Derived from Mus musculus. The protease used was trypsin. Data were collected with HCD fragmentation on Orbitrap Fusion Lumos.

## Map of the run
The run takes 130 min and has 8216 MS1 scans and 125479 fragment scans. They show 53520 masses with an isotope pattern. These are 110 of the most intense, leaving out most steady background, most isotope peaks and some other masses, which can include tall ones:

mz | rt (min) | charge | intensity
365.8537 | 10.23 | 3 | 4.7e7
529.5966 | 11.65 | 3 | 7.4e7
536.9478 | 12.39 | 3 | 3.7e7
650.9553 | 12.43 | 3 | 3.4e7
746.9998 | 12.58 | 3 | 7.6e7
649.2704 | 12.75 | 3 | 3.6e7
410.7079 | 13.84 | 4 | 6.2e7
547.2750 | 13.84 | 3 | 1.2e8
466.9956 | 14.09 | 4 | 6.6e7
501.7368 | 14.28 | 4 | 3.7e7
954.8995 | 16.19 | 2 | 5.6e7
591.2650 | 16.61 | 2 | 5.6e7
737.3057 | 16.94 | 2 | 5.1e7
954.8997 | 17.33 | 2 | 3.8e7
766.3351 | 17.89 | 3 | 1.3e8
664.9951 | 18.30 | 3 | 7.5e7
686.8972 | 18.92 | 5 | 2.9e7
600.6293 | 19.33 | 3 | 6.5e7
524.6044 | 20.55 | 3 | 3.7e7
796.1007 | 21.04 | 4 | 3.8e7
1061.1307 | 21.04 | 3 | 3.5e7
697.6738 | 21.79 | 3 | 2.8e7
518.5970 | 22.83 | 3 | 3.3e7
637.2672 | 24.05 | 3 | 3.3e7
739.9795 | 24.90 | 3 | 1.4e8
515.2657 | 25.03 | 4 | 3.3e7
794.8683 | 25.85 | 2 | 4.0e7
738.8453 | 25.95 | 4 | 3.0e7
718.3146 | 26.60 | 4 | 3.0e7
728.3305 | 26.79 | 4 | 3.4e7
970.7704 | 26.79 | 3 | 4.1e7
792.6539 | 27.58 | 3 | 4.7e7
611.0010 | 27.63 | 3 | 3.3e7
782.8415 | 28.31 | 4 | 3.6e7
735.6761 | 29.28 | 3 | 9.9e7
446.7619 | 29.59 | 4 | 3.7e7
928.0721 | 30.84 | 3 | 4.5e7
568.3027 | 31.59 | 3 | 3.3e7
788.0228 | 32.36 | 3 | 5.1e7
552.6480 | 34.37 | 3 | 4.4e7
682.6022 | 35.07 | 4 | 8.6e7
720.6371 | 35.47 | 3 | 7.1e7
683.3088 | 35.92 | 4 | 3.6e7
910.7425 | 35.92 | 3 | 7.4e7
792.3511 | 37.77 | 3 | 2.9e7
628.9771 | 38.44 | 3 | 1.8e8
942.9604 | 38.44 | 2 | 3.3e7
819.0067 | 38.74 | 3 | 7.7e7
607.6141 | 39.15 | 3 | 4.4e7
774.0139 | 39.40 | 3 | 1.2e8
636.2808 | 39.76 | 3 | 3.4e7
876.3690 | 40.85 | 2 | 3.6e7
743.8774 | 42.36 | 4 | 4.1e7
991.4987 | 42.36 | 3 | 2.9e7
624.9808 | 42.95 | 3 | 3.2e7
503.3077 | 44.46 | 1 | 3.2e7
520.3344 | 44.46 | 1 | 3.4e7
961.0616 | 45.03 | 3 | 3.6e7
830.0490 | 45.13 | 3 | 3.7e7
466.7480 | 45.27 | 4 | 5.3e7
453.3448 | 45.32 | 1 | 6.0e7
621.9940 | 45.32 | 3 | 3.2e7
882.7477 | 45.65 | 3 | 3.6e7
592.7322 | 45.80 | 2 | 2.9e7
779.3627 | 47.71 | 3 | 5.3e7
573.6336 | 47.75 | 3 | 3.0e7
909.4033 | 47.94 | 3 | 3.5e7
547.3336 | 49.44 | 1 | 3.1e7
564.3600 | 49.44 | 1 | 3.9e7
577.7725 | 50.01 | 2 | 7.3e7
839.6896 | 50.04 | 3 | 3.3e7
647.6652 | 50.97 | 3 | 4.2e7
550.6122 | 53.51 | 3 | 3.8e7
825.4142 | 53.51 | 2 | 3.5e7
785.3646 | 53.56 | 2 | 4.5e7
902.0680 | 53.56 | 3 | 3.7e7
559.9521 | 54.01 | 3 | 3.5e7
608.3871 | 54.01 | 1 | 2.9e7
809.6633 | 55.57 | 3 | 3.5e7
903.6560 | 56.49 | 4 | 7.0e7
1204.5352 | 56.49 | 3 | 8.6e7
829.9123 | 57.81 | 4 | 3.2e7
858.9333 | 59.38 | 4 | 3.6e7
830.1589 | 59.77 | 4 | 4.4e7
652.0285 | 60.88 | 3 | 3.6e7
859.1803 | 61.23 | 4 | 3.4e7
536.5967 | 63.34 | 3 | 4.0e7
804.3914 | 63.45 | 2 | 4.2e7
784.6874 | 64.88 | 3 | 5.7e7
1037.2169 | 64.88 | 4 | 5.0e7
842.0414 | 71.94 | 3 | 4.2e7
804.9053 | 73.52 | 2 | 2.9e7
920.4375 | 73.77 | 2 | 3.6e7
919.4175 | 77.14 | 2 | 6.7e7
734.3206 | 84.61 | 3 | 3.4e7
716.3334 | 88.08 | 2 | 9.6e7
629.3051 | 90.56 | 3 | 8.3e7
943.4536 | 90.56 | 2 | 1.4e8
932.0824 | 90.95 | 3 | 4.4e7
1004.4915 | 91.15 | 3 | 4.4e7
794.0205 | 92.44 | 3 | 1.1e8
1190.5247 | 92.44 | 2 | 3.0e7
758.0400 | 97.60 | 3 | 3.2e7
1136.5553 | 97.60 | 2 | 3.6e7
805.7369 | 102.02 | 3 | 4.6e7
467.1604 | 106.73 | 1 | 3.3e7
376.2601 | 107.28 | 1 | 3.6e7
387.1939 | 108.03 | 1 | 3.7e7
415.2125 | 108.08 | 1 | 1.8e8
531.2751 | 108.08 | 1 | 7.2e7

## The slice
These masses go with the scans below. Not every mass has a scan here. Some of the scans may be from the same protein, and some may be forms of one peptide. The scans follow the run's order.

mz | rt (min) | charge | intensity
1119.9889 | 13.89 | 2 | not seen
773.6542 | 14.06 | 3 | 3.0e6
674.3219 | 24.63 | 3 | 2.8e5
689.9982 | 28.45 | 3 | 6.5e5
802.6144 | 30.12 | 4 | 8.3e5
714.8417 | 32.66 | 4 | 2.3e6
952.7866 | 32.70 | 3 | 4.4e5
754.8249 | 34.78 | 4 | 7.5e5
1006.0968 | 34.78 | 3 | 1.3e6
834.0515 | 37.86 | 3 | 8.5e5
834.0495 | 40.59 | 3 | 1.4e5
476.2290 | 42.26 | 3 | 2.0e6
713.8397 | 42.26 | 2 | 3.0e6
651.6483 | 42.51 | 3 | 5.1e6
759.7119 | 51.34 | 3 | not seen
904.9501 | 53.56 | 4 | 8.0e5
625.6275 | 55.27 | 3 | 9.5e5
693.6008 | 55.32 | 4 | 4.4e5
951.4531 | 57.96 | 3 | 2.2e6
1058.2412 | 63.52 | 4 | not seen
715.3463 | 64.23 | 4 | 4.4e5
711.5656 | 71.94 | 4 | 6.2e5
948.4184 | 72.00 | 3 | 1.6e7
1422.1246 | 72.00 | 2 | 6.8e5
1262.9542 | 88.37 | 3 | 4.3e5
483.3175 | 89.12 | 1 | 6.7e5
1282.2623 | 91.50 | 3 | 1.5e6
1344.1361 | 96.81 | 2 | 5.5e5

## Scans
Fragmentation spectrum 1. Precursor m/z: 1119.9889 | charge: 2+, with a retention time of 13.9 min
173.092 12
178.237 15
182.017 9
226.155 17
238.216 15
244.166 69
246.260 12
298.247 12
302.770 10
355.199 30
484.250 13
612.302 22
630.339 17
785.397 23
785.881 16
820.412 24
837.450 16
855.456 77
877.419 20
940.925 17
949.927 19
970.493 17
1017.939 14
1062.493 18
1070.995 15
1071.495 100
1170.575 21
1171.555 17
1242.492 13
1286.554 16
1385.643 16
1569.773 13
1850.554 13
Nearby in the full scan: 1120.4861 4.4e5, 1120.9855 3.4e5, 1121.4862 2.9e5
Candidate peptides:
1. ATTDNS[+79.9663]PSSKAEDGPAKEEPK - likely
2. ATT[+79.9663]DNSPSSKAEDGPAKEEPK - unlikely
Positional isomers that this scan does not fully resolve.
Peak annotations (best match):
ion	m/z
y8	855.456
y2	244.166
y3-H2O	355.199
y15(2+)	785.397
y11	1170.575
y2-H2O	226.155
y5	630.339
y9	970.493
y8-H2O	837.450
b13-H3PO4	1286.554
prec-H3PO4(2+)	1070.995
y15	1569.773
y4-H2O	484.250
b2	173.092

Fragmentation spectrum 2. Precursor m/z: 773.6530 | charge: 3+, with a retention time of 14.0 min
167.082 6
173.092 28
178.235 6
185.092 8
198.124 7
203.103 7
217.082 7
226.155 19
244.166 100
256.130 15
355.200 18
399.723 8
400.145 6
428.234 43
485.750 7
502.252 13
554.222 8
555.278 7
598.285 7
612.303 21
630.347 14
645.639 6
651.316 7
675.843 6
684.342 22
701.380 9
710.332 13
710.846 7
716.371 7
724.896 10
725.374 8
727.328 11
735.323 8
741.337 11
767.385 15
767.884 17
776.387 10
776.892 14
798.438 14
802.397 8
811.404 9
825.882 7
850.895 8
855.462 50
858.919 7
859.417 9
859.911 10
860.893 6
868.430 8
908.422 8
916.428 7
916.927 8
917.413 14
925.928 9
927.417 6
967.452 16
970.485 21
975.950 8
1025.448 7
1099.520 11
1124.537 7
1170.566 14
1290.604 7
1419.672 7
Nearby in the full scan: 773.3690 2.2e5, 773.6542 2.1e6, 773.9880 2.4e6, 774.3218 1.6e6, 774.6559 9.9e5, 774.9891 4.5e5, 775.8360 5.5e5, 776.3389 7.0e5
Candidate peptides:
1. ATTDNS[+79.9663]PSS[+79.9663]KAEDGPAKEEPK - likely
2. ATTDNS[+79.9663]PS[+79.9663]SKAEDGPAKEEPK - unlikely
3. ATT[+79.9663]DNSPSS[+79.9663]KAEDGPAKEEPK - unlikely
Positional isomers that this scan does not fully resolve.
Peak annotations (best match):
ion	m/z
y2	244.166
y8	855.462
y8(2+)	428.234
b2	173.092
y13-H3PO4(2+)	684.342
y9	970.485
y2-H2O	226.155
y3-H2O	355.200
b3-H2O	256.130
y5	630.347
y15-H3PO4(2+) 13C	776.892
y11	1170.566
y7	798.438
y4	502.252
y10	1099.520
y15-H3PO4(2+)	776.387
y6	701.380
PS internal	185.092
y7(2+)	399.723
PAKEE internal	555.278
y9(2+)	485.750
TD internal	217.082
TT internal	203.103
PS-H2O internal	167.082

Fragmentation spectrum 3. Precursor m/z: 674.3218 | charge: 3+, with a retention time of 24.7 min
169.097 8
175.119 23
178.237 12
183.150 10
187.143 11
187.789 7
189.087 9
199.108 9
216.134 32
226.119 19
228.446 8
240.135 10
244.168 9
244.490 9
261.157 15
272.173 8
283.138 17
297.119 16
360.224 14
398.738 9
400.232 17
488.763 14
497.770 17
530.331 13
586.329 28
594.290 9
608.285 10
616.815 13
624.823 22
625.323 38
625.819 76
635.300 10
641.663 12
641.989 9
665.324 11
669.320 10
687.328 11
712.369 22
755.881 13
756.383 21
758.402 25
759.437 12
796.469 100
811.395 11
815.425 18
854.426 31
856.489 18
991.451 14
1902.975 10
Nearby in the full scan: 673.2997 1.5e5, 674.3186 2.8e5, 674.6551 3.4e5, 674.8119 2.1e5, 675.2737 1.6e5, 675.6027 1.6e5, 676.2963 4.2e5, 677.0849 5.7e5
Candidate peptides:
1. SKS[+79.9663]QSSGSSATHPISVPGAR - likely
2. SKSQS[+79.9663]SGSSATHPISVPGAR - unlikely
Positional isomers that this scan does not fully resolve.
Peak annotations (best match):
ion	m/z
y8	796.469
b2	216.134
y18-H3PO4(2+)	854.426
y6	586.329
y1	175.119
y15(2+)	712.369
y16(2+) 13C	756.383
PGA internal	226.119
y4	400.232
y16(2+)	755.881
prec-H3PO4(3+)	641.663
y17-NH3(2+)	811.395
b14-H3PO4(2+)	669.320
b2-NH3	199.108
y8(2+)	398.738

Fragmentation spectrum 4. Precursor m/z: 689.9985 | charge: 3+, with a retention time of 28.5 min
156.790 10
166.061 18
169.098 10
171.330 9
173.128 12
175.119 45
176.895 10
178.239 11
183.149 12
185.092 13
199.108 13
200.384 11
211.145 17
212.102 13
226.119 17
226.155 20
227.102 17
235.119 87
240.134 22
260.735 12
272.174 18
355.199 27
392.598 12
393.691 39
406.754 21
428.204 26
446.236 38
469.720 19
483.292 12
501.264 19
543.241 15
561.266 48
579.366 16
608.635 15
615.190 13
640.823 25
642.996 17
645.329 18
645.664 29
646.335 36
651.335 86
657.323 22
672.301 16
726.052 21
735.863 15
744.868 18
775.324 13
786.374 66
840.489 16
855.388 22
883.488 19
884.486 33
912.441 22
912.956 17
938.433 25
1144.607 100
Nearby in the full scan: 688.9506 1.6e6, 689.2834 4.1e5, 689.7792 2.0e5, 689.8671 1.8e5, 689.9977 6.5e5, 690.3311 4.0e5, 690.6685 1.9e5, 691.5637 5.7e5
Candidate peptides:
1. KPEKPLFSSTS[+79.9663]PQDSSPR - likely
2. KPEKPLFS[+79.9663]STSPQDSSPR - unlikely
3. KPEKPLFSS[+79.9663]TSPQDSSPR - unlikely
4. KPEKPLFSST[+79.9663]SPQDSSPR - unlikely
Positional isomers that this scan does not fully resolve.
Peak annotations (best match):
ion	m/z
y7	786.374
y5	561.266
y1	175.119
y7(2+)	393.691
y4	446.236
b3	355.199
y8-H3PO4(2+)	428.204
b17-H2O(2+)	938.433
b15(2+)	855.388
b2	226.155
y2	272.174
y6-NH3	672.301
b7	840.489
b4	483.292
b3-H2O(2+)	169.098

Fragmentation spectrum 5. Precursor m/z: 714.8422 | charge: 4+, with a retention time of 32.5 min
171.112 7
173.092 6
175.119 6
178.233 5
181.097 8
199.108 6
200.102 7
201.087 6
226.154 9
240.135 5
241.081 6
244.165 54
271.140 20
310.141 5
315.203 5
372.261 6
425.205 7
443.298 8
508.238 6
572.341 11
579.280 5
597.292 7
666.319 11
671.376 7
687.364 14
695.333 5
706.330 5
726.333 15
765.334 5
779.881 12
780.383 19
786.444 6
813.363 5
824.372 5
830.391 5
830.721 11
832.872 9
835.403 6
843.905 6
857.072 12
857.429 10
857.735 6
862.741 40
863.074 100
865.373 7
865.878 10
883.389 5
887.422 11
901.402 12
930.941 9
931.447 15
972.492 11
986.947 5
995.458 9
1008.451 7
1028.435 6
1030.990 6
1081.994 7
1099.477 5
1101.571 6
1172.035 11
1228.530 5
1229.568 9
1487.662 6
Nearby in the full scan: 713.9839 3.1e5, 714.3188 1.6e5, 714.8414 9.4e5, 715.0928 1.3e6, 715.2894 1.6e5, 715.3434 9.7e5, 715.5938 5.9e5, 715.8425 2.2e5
Candidate peptides:
1. AAQPPTETAESSQAEEEKDAVDEAKPK - confident
Peak annotations:
ion	m/z
y24(3+) 13C	863.074
y2	244.165
y24(3+)	862.741
b3	271.140
y14(2+) 13C	780.383
y17(2+) 13C	931.447
y6	687.364
y14(2+)	779.881
y9	972.492
y16(2+)	887.422
y23(3+) 13C	830.721
y5	572.341
y17(2+)	930.941
y18(2+)	995.458
y2-H2O	226.154
y4	443.298
PPTE internal	425.205
y15(2+)	843.905
y19(2+)	1030.990
y3	372.261
y7	786.444
y15-NH3(2+)	835.403
y18-NH3(2+)	986.947
y23(3+)	830.391
b7	695.333

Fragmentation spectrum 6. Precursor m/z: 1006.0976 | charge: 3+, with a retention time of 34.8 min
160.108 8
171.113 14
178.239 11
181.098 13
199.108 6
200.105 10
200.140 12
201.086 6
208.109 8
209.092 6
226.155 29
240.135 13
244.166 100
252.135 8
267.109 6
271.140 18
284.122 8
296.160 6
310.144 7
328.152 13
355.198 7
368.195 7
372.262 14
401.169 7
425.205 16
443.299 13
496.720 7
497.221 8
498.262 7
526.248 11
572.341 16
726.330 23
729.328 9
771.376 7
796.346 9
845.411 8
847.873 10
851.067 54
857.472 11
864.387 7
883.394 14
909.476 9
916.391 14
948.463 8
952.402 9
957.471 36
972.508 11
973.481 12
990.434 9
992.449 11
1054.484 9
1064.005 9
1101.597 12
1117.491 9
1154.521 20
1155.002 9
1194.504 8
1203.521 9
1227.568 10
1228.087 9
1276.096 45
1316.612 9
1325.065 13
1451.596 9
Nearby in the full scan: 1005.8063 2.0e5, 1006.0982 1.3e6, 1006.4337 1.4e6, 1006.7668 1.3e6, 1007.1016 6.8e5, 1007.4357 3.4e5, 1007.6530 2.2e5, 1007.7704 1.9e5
Candidate peptides:
1. AAQPPTETAES[+79.9663]S[+79.9663]QAEEEKDAVDEAKPK - unlikely
2. AAQPPTET[+79.9663]AES[+79.9663]SQAEEEKDAVDEAKPK - unlikely
3. AAQPPTET[+79.9663]AESS[+79.9663]QAEEEKDAVDEAKPK - unlikely
4. AAQPPT[+79.9663]ETAES[+79.9663]SQAEEEKDAVDEAKPK - unlikely
Positional isomers that this scan does not fully resolve.
Peak annotations (best match):
ion	m/z
y2	244.166
y2-H2O	226.155
b3	271.140
PPTE internal	425.205
y5	572.341
y3	372.262
y23(2+)	1325.065
PTE internal	328.152
y4	443.299
y9	972.508
PPTET internal	526.248
y8	857.472
b4	368.195
y14-NH3(2+)	771.376
DAVD internal	401.169
PPT internal	296.160

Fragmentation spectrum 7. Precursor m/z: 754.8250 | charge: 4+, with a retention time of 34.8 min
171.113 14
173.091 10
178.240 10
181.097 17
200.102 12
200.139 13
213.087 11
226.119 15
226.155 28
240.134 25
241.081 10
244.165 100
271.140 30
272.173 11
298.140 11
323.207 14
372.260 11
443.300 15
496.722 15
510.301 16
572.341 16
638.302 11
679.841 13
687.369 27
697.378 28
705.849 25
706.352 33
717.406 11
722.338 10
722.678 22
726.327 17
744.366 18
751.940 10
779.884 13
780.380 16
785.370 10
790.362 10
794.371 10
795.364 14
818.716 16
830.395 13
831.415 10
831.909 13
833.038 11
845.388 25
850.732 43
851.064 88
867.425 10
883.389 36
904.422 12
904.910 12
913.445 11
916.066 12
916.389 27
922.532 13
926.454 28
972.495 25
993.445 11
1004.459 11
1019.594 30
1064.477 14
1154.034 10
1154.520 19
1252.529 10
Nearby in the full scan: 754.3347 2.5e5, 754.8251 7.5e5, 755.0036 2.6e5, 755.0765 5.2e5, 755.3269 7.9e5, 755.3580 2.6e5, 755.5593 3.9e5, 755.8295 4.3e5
Compared with scan 5, this peptide measures about 159.93 Da heavier. Shared peaks include that scan's b3, y2, y3, y4, y5, y6, y9 and y14(2+).
Candidate peptides:
1. AAQPPTETAES[+79.9663]S[+79.9663]QAEEEKDAVDEAKPK - possible
2. AAQPPTET[+79.9663]AES[+79.9663]SQAEEEKDAVDEAKPK - unlikely
3. AAQPPT[+79.9663]ETAES[+79.9663]SQAEEEKDAVDEAKPK - unlikely
4. AAQPPTET[+79.9663]AESS[+79.9663]QAEEEKDAVDEAKPK - unlikely
Positional isomers that this scan does not fully resolve.
Peak annotations (best match):
ion	m/z
y2	244.165
b3	271.140
y2-H2O	226.155
y6	687.369
y9	972.495
y13(2+)	744.366
y14(2+) 13C	780.380
y5	572.341
y4	443.300
y14(2+)	779.884
y12(2+)	679.841
y3	372.260
b9	867.425

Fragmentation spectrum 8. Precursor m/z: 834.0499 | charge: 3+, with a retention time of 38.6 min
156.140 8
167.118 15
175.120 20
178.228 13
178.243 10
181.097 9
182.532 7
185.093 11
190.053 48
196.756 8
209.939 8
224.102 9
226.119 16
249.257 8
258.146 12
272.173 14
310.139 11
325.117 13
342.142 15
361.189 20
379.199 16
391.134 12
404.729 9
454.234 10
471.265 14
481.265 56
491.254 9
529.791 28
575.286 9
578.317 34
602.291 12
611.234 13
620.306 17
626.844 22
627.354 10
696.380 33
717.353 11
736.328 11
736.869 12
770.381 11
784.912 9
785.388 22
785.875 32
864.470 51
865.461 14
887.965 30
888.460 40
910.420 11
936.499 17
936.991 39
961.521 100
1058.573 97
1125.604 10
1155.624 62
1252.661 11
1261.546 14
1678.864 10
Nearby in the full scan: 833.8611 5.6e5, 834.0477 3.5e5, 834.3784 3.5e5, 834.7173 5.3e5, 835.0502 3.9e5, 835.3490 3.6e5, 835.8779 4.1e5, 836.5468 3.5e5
Candidate peptides:
1. [+42.0106]-M[+15.9949]NSGT[+79.9663]PPPSPSGPPPPPAPQPQAR - probable
Peak annotations:
ion	m/z
y9	961.521
y10	1058.573
y11	1155.624
y9(2+)	481.265
y8	864.470
b1	190.053
y18(2+) 13C	888.460
y11(2+)	578.317
y6	696.380
y18(2+)	887.965
y10(2+)	529.791
y12(2+)	626.844
y1	175.120
y19(2+)	936.499
PPPS internal	379.199
PQ internal	226.119
y4	471.265
PS internal	185.093

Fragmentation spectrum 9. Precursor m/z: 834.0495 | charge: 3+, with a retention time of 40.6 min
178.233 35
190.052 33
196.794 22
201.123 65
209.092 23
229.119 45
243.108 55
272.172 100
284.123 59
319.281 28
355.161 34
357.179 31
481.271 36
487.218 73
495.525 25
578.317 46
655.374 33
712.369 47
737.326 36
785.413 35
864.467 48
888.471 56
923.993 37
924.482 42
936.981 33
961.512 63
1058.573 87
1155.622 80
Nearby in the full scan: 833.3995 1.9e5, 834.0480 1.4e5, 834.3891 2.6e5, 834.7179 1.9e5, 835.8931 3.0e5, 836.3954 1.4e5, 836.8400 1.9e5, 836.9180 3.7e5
Candidate peptides:
1. [+42.0106]-M[+15.9949]NSGT[+79.9663]PPPSPSGPPPPPAPQPQAR - unlikely
2. [+42.0106]-M[+15.9949]NSGTPPPS[+79.9663]PSGPPPPPAPQPQAR - unlikely
3. [+42.0106]-M[+15.9949]NS[+79.9663]GTPPPSPSGPPPPPAPQPQAR - unlikely
4. [+42.0106]-M[+15.9949]NSGTPPPSPS[+79.9663]GPPPPPAPQPQAR - unlikely
Positional isomers that this scan does not fully resolve.
Peak annotations (best match):
ion	m/z
y10	1058.573
y11	1155.622
y9	961.512
y8	864.467
y11(2+)	578.317
y9(2+)	481.271
b1	190.052

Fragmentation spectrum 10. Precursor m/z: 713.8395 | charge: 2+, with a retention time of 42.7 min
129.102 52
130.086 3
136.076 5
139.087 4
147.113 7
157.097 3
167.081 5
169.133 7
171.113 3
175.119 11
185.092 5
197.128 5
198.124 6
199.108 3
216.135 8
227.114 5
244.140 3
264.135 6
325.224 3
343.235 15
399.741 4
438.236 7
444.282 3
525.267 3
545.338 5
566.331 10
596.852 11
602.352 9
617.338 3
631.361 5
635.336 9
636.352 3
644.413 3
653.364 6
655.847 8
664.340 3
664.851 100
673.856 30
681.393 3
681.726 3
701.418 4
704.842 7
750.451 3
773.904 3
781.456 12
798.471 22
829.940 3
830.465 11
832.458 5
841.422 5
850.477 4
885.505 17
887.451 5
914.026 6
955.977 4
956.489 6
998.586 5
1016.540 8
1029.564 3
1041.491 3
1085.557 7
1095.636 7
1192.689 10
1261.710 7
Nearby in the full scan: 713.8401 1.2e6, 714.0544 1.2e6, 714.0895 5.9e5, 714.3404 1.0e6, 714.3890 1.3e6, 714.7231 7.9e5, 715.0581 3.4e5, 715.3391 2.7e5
Candidate peptides:
1. SRS[+79.9663]GEGEVSGLLR - confident
Peak annotations:
ion	m/z
prec-H3PO4(2+)	664.851
y8	830.465
y1	175.119
y10	1016.540
y11-H3PO4	1085.557
prec-H2O(2+)	704.842
y5	545.338
b2-NH3	227.114
y6	644.413
b11-H3PO4	1041.491
b2	244.140

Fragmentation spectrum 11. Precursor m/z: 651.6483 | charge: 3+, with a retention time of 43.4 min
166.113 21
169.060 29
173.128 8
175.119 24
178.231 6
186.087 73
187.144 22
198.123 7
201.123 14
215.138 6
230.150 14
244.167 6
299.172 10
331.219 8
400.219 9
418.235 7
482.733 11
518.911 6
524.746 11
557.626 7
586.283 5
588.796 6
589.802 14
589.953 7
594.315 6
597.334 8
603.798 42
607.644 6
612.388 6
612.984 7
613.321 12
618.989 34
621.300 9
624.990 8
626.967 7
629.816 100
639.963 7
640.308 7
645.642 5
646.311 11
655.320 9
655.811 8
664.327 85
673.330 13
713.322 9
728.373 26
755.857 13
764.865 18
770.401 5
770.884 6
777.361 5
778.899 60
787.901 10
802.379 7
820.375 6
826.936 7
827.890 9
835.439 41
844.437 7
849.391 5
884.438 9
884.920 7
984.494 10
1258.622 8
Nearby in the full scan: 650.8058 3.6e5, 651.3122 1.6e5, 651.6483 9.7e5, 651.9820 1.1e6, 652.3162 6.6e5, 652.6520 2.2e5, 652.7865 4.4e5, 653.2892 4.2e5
Candidate peptides:
1. GQLTKS[+79.9663]PLAQMEEERR - confident
Peak annotations:
ion	m/z
y10(2+)	629.816
y11-H3PO4(2+)	664.327
b2	186.087
y13-H3PO4(2+)	778.899
y14-H3PO4(2+)	835.439
prec-H3PO4(3+)	618.989
b2-NH3	169.060
y12-H3PO4(2+)	728.373
y1	175.119
LT-CO internal	187.144
y2(2+)	166.113
TK internal	230.150
y8(2+)	524.746
b3	299.172
y11(2+)	713.322
y10-NH3(2+)	621.300
y13(2+)	827.890
b4	400.219
y14(2+)	884.438
y10	1258.622
b6-H3PO4	597.334
y2	331.219
y14(3+)	589.953
LT internal	215.138
prec-H2O(3+)	645.642
y12(2+)	777.361
y6	849.391

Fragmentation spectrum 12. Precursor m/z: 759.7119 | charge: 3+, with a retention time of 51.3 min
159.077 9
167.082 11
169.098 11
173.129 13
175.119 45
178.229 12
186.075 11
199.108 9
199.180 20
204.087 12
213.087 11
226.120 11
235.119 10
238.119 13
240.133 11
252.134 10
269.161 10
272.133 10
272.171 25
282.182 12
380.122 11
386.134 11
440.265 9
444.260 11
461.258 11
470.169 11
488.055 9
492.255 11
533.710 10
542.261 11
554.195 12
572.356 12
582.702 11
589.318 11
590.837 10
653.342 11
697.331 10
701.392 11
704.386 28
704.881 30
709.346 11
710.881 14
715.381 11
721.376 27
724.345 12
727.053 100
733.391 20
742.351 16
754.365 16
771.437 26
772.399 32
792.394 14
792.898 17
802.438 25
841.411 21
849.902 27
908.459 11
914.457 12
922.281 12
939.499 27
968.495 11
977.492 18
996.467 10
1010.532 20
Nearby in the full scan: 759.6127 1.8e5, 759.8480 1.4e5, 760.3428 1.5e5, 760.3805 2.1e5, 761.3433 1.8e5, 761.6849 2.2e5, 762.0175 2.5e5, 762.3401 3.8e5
Candidate peptides:
1. VLS[+79.9663]AKNGSSGDGIAHTEGILNR via the M+1 peak - possible
2. VLS[+79.9663]AKN[+0.9840]GSSGDGIAHTEGILNR - unlikely
The extra dalton could be deamidation or an isotope peak.
Peak annotations (best match):
ion	m/z
y1	175.119
y8	939.499
y7	802.438
y9	1010.532
y16(2+) 13C	792.898
y16(2+)	792.394
y5	572.356
b3-H3PO4	282.182
y6	701.392
y8-H2O(2+)	461.258
y11(2+)	590.837
y2-NH3	272.133

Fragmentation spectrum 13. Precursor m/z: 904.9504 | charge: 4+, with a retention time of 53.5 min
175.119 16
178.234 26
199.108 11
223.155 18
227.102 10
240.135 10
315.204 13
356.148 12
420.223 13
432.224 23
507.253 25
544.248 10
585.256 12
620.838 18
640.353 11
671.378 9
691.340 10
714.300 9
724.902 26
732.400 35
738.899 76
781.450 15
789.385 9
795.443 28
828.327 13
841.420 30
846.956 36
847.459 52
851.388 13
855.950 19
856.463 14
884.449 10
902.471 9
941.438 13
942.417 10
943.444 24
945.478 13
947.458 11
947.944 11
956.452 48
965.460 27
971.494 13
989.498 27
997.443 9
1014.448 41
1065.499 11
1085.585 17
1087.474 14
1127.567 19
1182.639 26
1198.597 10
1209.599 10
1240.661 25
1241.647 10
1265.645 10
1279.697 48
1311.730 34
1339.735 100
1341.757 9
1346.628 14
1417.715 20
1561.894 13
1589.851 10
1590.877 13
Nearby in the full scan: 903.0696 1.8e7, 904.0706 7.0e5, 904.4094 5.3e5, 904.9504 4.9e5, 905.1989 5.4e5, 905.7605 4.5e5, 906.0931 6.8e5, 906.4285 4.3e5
Candidate peptides:
1. VSIQSRPGSSQLVHIPEETQENISTS[+79.9663]PKSSSAR - probable
Peak annotations:
ion	m/z
b13	1339.735
b14(2+)	738.899
y18(2+)	1014.448
y7	732.400
a13	1311.730
b15(2+)	795.443
y18-H3PO4(2+)	965.460
y10-H3PO4	989.498
y5	507.253
b12	1240.661
b11	1127.567
b12(2+)	620.838
y1	175.119
y10	1087.474
y4	420.223
PEE internal	356.148
y10(2+)	544.248
b23(2+)	1265.645
b15	1589.851
b6	671.378
y9-H3PO4	902.471

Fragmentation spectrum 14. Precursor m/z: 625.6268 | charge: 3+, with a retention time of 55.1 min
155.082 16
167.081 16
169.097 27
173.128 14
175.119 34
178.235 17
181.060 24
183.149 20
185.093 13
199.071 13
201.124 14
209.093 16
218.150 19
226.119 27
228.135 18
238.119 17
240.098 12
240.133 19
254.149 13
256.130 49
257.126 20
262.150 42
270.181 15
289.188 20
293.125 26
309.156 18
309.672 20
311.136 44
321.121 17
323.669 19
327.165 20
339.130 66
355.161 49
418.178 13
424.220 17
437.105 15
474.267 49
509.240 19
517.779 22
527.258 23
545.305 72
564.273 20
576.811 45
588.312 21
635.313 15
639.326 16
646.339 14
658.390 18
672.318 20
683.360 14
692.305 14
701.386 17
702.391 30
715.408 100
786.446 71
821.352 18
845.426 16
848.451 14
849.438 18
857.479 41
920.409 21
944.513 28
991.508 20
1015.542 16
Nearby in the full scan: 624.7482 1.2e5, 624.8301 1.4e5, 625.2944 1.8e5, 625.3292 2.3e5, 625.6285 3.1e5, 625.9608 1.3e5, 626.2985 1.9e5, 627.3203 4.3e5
Candidate peptides:
1. [-17.0265]-QSS[+79.9663]APASPAASAAGLAGQAAK - possible
2. [-17.0265]-QSSAPAS[+79.9663]PAASAAGLAGQAAK - unlikely
3. [-17.0265]-QS[+79.9663]SAPASPAASAAGLAGQAAK - unlikely
Positional isomers that this scan does not fully resolve.
Peak annotations (best match):
ion	m/z
y8	715.408
y6	545.305
y9	786.446
b4-H3PO4	339.130
PAS internal	256.130
y5	474.267
y10	857.479
y11	944.513
b2-H2O	181.060
b11-H3PO4	920.409
APAS internal	327.165
y3	289.188
AGQ internal	257.126
y2	218.150
APA internal	240.133
y7	658.390
PASPA internal	424.220
PAS-H2O internal	238.119
y12	1015.542
b4	437.105
y2-NH3	201.124
b2	199.071

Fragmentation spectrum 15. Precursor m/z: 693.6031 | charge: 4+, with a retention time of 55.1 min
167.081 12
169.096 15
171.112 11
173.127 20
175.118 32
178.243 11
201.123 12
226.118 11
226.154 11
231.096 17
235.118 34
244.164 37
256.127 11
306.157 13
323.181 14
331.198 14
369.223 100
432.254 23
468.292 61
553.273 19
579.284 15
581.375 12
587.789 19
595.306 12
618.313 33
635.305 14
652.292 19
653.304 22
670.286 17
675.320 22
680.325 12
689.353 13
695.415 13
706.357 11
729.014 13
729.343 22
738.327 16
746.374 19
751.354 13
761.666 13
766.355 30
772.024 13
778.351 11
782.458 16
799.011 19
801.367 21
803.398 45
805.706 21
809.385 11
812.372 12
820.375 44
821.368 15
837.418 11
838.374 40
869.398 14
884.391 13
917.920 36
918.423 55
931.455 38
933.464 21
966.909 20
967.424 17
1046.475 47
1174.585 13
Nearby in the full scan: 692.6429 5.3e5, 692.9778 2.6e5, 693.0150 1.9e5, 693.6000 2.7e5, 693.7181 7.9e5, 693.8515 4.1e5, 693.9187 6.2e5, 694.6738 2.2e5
Candidate peptides:
1. AVSS[+79.9663]PPTSPRPGSAATISSSASNIVPPR - possible
2. AVSSPPTS[+79.9663]PRPGSAATISSSASNIVPPR - unlikely
3. AVS[+79.9663]SPPTSPRPGSAATISSSASNIVPPR - unlikely
Positional isomers that this scan does not fully resolve.
Peak annotations (best match):
ion	m/z
y3	369.223
y4	468.292
y1	175.118
y6	695.415
y5	581.375
b2	171.112

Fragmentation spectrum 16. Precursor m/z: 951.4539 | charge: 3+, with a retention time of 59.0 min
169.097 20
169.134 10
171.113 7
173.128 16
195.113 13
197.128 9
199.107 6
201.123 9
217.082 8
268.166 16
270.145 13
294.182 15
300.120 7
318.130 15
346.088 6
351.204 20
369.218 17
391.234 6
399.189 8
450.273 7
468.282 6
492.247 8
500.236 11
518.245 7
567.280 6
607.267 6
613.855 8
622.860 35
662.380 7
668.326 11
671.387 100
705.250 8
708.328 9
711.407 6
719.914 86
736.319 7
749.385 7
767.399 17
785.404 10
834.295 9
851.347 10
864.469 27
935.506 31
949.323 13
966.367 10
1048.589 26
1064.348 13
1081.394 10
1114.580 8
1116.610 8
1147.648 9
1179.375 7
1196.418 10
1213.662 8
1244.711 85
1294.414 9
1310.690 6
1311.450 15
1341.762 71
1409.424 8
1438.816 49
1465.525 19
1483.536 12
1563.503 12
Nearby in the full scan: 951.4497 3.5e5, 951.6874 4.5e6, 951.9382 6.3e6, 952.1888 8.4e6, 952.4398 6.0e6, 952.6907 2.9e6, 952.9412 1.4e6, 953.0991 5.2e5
Candidate peptides: no confident match

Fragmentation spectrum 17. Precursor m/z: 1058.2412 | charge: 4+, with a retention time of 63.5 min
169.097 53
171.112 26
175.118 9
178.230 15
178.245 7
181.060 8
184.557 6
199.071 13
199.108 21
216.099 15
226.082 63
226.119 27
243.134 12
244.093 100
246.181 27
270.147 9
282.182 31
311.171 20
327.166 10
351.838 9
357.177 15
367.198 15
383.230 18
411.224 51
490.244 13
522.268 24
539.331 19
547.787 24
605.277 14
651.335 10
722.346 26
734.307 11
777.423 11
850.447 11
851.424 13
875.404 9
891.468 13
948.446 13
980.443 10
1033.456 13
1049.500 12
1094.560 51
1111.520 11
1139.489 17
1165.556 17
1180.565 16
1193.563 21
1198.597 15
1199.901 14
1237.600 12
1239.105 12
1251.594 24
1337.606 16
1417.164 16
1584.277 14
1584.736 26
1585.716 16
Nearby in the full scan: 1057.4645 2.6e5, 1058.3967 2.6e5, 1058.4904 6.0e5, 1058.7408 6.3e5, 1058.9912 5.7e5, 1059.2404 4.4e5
Candidate peptides:
1. ENIPT[+79.9663]PALEPQTTVIHNPDGNKESTESSNTTIEDEDVK - unlikely
2. ENIPTPALEPQTTVIHNPDGNKES[+79.9663]TESSNTTIEDEDVK - unlikely
3. ENIPTPALEPQTT[+79.9663]VIHNPDGNKESTESSNTTIEDEDVK - unlikely
4. ENIPTPALEPQT[+79.9663]TVIHNPDGNKESTESSNTTIEDEDVK - unlikely
Positional isomers that this scan does not fully resolve.
Peak annotations (best match):
ion	m/z
b2	244.093
b2-H2O	226.082
PALE internal	411.224
PAL internal	282.182
y2	246.181
y29-NH3(2+)	1584.736
y21-NH3(2+)	1139.489
y12	1337.606
a2	216.099
b3	357.177
y5	605.277
y8	948.446
y19-NH3(2+)	1033.456
y9	1049.500
PQT internal	327.166

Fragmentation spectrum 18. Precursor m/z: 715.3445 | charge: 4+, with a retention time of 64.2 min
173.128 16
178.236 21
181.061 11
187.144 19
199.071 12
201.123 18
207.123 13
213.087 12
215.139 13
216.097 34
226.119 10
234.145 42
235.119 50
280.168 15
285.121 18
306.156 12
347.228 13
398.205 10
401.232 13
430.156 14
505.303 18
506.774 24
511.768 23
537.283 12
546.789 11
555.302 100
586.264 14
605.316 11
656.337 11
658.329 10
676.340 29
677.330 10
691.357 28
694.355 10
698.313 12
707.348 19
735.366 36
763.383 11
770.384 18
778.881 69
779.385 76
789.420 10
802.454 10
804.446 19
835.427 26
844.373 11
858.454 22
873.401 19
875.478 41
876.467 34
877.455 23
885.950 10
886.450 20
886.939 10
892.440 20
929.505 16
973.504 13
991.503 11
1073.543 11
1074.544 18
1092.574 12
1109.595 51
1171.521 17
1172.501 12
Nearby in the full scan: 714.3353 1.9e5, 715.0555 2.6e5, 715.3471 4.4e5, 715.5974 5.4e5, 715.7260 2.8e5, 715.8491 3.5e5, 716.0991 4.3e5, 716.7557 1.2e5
Candidate peptides:
1. SQS[+79.9663]LPHSATVTLSGTSDPHALADSALSK - possible
2. SQSLPHS[+79.9663]ATVTLSGTSDPHALADSALSK - unlikely
3. SQSLPHSAT[+79.9663]VTLSGTSDPHALADSALSK - unlikely
Positional isomers that this scan does not fully resolve.
Peak annotations (best match):
ion	m/z
y11(2+)	555.302
y16(2+) 13C	779.385
y16(2+)	778.881
y11	1109.595
PH internal	235.119
y2	234.145
y9	875.478
y15(2+)	735.366
b2	216.097
y7	691.357
y17(2+)	835.427
y10(2+)	506.774
y9-NH3	858.454
y18(2+) 13C	886.450
TL-CO internal	187.144
y8	804.446
b3-H3PO4	285.121
y5	505.303
y4-NH3(2+)	201.123
b11-H2O	1171.521
b11-H2O(2+)	586.264
TL internal	215.139
PH-CO internal	207.123
y3	347.228
b2-NH3	199.071
DP internal	213.087
b11-NH3	1172.501
PHA internal	306.156
y11-NH3	1092.574
y13(2+)	656.337
y11-NH3(2+)	546.789
y18(2+)	885.950
b4-H3PO4	398.205

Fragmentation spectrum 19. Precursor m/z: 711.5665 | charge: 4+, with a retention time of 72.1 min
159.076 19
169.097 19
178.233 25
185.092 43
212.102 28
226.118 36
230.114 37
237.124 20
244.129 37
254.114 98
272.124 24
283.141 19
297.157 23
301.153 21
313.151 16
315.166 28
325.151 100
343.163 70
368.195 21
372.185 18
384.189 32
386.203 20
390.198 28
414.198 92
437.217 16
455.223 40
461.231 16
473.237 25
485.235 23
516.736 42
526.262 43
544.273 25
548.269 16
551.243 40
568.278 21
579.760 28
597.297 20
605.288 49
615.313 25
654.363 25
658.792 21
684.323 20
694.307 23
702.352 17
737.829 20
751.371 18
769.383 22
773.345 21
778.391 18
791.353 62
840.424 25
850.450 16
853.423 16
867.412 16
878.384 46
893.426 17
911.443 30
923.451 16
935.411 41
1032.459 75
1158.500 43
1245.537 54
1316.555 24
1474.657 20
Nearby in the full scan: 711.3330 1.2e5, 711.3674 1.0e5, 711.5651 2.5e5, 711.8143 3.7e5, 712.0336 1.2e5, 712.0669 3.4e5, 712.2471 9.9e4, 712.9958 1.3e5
Candidate peptides:
1. [+42.0106]-AASAAATAAASAATAASAASGS[+79.9663]PGSGEGSAGGEK - confident
Peak annotations:
ion	m/z
b4-H2O	325.151
b3-H2O	254.114
b5	414.198
y12	1032.459
b4	343.163
y9	791.353
y15-H3PO4	1245.537
y7	605.288
y10	878.384
y14-H3PO4	1158.500
b2	185.092
y12(2+)	516.736
y11	935.411
y13-H3PO4(2+)	551.243
a3	244.129
ASA internal	230.114
y4	390.198
y14-H3PO4(2+)	579.760
ASA-H2O internal	212.102
y3-H2O	315.166
b3	272.124
b6	485.235
y17-H3PO4(2+)	694.307
y9-H2O	773.345
y16-H3PO4(2+)	658.792
b7-H2O	568.278
ASAA internal	301.153
y18-H3PO4(2+)	737.829
a5	386.203
AS internal	159.076
y4-H2O	372.185
y6	548.269
y5	461.231

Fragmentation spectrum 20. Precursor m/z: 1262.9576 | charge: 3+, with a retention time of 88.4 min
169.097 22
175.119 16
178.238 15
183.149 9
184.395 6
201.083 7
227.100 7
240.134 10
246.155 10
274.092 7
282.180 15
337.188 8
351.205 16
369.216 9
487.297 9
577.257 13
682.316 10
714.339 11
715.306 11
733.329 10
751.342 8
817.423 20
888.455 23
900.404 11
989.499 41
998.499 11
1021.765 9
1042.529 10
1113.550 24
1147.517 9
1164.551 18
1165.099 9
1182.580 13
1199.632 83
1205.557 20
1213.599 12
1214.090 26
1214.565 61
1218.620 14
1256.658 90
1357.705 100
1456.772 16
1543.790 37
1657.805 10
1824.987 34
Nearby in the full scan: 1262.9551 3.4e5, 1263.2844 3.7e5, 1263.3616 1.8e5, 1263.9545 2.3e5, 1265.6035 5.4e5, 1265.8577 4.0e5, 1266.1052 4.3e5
Candidate peptides:
1. TTAGTYSS[+79.9663]PPPASYSTLQAPALSVTGPITANSEQIAR via the M+1 peak - unlikely
2. TTAGTYSSPPPAS[+79.9663]YSTLQAPALSVTGPITANSEQIAR via the M+1 peak - unlikely
3. TTAGTYSSPPPASYS[+79.9663]TLQAPALSVTGPITANSEQIAR via the M+1 peak - unlikely
4. TTAGTYSSPPPASY[+79.9663]STLQAPALSVTGPITANSEQIAR via the M+1 peak - unlikely
Positional isomers that this scan does not fully resolve.
Peak annotations (best match):
ion	m/z
y13	1357.705
y12	1256.658
y11	1199.632
y9	989.499
y15	1543.790
y18	1824.987
y8	888.455
PA internal	169.097
y7	817.423
y14	1456.772
y1	175.119
PAL internal	282.180
b6-H2O	577.257
y2	246.155
APA internal	240.134
y4	487.297

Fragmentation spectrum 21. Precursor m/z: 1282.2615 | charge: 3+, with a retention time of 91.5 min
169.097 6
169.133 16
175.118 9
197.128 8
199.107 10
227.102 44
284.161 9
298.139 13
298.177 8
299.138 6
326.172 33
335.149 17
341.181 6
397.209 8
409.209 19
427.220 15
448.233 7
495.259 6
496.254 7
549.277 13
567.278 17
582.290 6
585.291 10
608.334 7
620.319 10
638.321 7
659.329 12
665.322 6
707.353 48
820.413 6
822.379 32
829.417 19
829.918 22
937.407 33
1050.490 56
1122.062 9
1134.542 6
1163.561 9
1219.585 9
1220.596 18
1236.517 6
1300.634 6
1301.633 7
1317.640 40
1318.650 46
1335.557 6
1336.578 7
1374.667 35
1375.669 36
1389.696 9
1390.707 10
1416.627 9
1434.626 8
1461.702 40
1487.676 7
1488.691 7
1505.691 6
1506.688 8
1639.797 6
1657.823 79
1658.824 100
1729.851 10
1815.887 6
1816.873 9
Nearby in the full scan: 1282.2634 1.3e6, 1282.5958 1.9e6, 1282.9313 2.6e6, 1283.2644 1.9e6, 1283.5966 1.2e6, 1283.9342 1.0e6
Candidate peptides:
1. LAS[+79.9663]PSGSTSS[+79.9663]GLEVVAPEVTSAPVSGPGILDDSATIC[+57.0215]R - unlikely
2. LAS[+79.9663]PSGSTS[+79.9663]SGLEVVAPEVTSAPVSGPGILDDSATIC[+57.0215]R - unlikely
3. LAS[+79.9663]PSGS[+79.9663]TSSGLEVVAPEVTSAPVSGPGILDDSATIC[+57.0215]R - unlikely
4. LAS[+79.9663]PSGST[+79.9663]SSGLEVVAPEVTSAPVSGPGILDDSATIC[+57.0215]R - unlikely
Positional isomers that this scan does not fully resolve.
Peak annotations (best match):
ion	m/z
y16 13C	1658.824
y16	1657.823
y9	1050.490
y6	707.353
y12 13C	1318.650
PE internal	227.102
y14	1461.702
y12	1317.640
y13 13C	1375.669
y13	1374.667
PEV internal	326.172
y8	937.407
y7	822.379
y16(2+) 13C	829.918
y16(2+)	829.417
y11	1220.596
y2	335.149
PV-CO internal	169.133
PEVT internal	427.220
y4	549.277
APE internal	298.139
y12(2+)	659.329
PE-CO internal	199.107
PEVTSA internal	585.291
y5	620.319
y1	175.118
y10	1163.561
PVS internal	284.161
b16-H3PO4 13C	1506.688
PV internal	197.128
VAPE internal	397.209
y12-NH3 13C	1301.633
y3	448.233
b16-H3PO4	1505.691
y18	1815.887
y16-H2O(2+)	820.413
AP internal	169.097
y12-NH3	1300.634
PVSG internal	341.181
SGPG internal	299.138
y16-H2O	1639.797
b13-H3PO4	1236.517
y10(2+)	582.290
b6-H3PO4	495.259

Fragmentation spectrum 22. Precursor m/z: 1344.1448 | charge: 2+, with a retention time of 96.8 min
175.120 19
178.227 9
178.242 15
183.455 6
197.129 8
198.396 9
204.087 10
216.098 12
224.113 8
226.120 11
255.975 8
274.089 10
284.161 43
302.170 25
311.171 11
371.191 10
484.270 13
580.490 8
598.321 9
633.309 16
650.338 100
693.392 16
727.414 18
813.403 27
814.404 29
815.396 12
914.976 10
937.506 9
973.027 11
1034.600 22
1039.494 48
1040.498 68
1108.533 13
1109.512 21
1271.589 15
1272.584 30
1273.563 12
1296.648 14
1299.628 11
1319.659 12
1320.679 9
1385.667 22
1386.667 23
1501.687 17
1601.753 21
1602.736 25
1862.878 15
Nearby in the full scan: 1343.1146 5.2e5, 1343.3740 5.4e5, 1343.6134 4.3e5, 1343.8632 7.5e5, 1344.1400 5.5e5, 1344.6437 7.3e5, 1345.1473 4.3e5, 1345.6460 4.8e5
Candidate peptides:
1. STLINSLFLTDLYS[+79.9663]PEYPGPSHR - probable
Peak annotations:
ion	m/z
y6	650.338
y9	1039.494
b3-H2O	284.161
y7	813.403
b3	302.170
y1	175.120
y6-NH3	633.309
y11-H3PO4	1271.589
y10-H3PO4	1108.533
b6-H2O	598.321

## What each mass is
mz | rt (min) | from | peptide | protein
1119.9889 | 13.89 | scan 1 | ATTDNS[+79.9663]PSSKAEDGPAKEEPK (site uncertain) | Gap43
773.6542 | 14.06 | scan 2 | ATTDNS[+79.9663]PSS[+79.9663]KAEDGPAKEEPK (site uncertain) | Gap43
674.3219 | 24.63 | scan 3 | SKS[+79.9663]QSSGSSATHPISVPGAR (site uncertain) | Irs2
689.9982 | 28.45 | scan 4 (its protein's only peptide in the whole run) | KPEKPLFSSTS[+79.9663]PQDSSPR (site uncertain) | Nfib (rests on one peptide)
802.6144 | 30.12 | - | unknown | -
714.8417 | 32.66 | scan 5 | AAQPPTETAESSQAEEEKDAVDEAKPK | Gap43
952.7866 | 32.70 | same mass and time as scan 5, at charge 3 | AAQPPTETAESSQAEEEKDAVDEAKPK | Gap43
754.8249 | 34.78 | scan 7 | AAQPPTETAES[+79.9663]S[+79.9663]QAEEEKDAVDEAKPK (uncertain) | Gap43, if the peptide is right
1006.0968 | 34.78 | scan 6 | AAQPPTETAES[+79.9663]S[+79.9663]QAEEEKDAVDEAKPK (only a guess) | Gap43, if the peptide is right
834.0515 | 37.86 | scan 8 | [+42.0106]-M[+15.9949]NSGT[+79.9663]PPPSPSGPPPPPAPQPQAR | Wfs1
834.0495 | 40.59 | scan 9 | [+42.0106]-M[+15.9949]NSGT[+79.9663]PPPSPSGPPPPPAPQPQAR (only a guess) | Wfs1, if the peptide is right
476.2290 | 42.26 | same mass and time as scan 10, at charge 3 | SRS[+79.9663]GEGEVSGLLR | Trim28
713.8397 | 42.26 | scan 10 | SRS[+79.9663]GEGEVSGLLR | Trim28
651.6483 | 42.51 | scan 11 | GQLTKS[+79.9663]PLAQMEEERR | Septin7
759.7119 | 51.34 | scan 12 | VLS[+79.9663]AKNGSSGDGIAHTEGILNR via the M+1 peak (uncertain) | Plppr4
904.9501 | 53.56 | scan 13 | VSIQSRPGSSQLVHIPEETQENISTS[+79.9663]PKSSSAR | Plppr4
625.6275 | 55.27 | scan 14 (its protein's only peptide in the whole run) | [-17.0265]-QSS[+79.9663]APASPAASAAGLAGQAAK (site uncertain) | Camk2g (rests on one peptide)
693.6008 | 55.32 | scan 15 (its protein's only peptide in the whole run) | AVSS[+79.9663]PPTSPRPGSAATISSSASNIVPPR (only a guess) | Srp72, if the peptide is right (rests on one peptide)
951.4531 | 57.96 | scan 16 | unknown | -
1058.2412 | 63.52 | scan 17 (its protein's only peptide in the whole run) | ENIPT[+79.9663]PALEPQTTVIHNPDGNKESTESSNTTIEDEDVK (only a guess) | Camk2d, if the peptide is right (rests on one peptide)
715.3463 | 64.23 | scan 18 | SQS[+79.9663]LPHSATVTLSGTSDPHALADSALSK (site uncertain) | Tbc1d22a
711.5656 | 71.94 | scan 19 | [+42.0106]-AASAAATAAASAATAASAASGS[+79.9663]PGSGEGSAGGEK | Trim28
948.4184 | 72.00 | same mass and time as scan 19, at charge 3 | [+42.0106]-AASAAATAAASAATAASAASGS[+79.9663]PGSGEGSAGGEK | Trim28
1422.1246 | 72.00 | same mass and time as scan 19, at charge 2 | [+42.0106]-AASAAATAAASAATAASAASGS[+79.9663]PGSGEGSAGGEK | Trim28
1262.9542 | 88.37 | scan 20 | TTAGTYSS[+79.9663]PPPASYSTLQAPALSVTGPITANSEQIAR via the M+1 peak (only a guess) | Tom1l2, if the peptide is right
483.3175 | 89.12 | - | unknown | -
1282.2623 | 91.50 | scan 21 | LAS[+79.9663]PSGSTSS[+79.9663]GLEVVAPEVTSAPVSGPGILDDSATIC[+57.0215]R (only a guess) | Trim28, if the peptide is right
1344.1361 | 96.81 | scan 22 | STLINSLFLTDLYS[+79.9663]PEYPGPSHR | Septin7

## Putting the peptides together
- Scans 1, 2 and 5: 2 peptides of Neuromodulin (Gap43, P06837). These scans cover residues 137-157 and 182-208 of its 227 residues. Scans 6 and 7 may belong here too.
- Scans 10 and 19: 2 peptides of Transcription intermediary factor 1-beta (Trim28, Q62318). These scans cover residues 2-35 and 471-483 of its 834 residues. Scan 21 may belong here too.
- Scans 11 and 22: 2 peptides of Septin-7 (Septin7, O55131). These scans cover residues 63-85 and 328-343 of its 436 residues.
- Scans 12 and 13: 2 peptides of Phospholipid phosphatase-related protein type 4 (Plppr4, Q7TME0). These scans cover residues 358-379 and 524-556 of its 766 residues.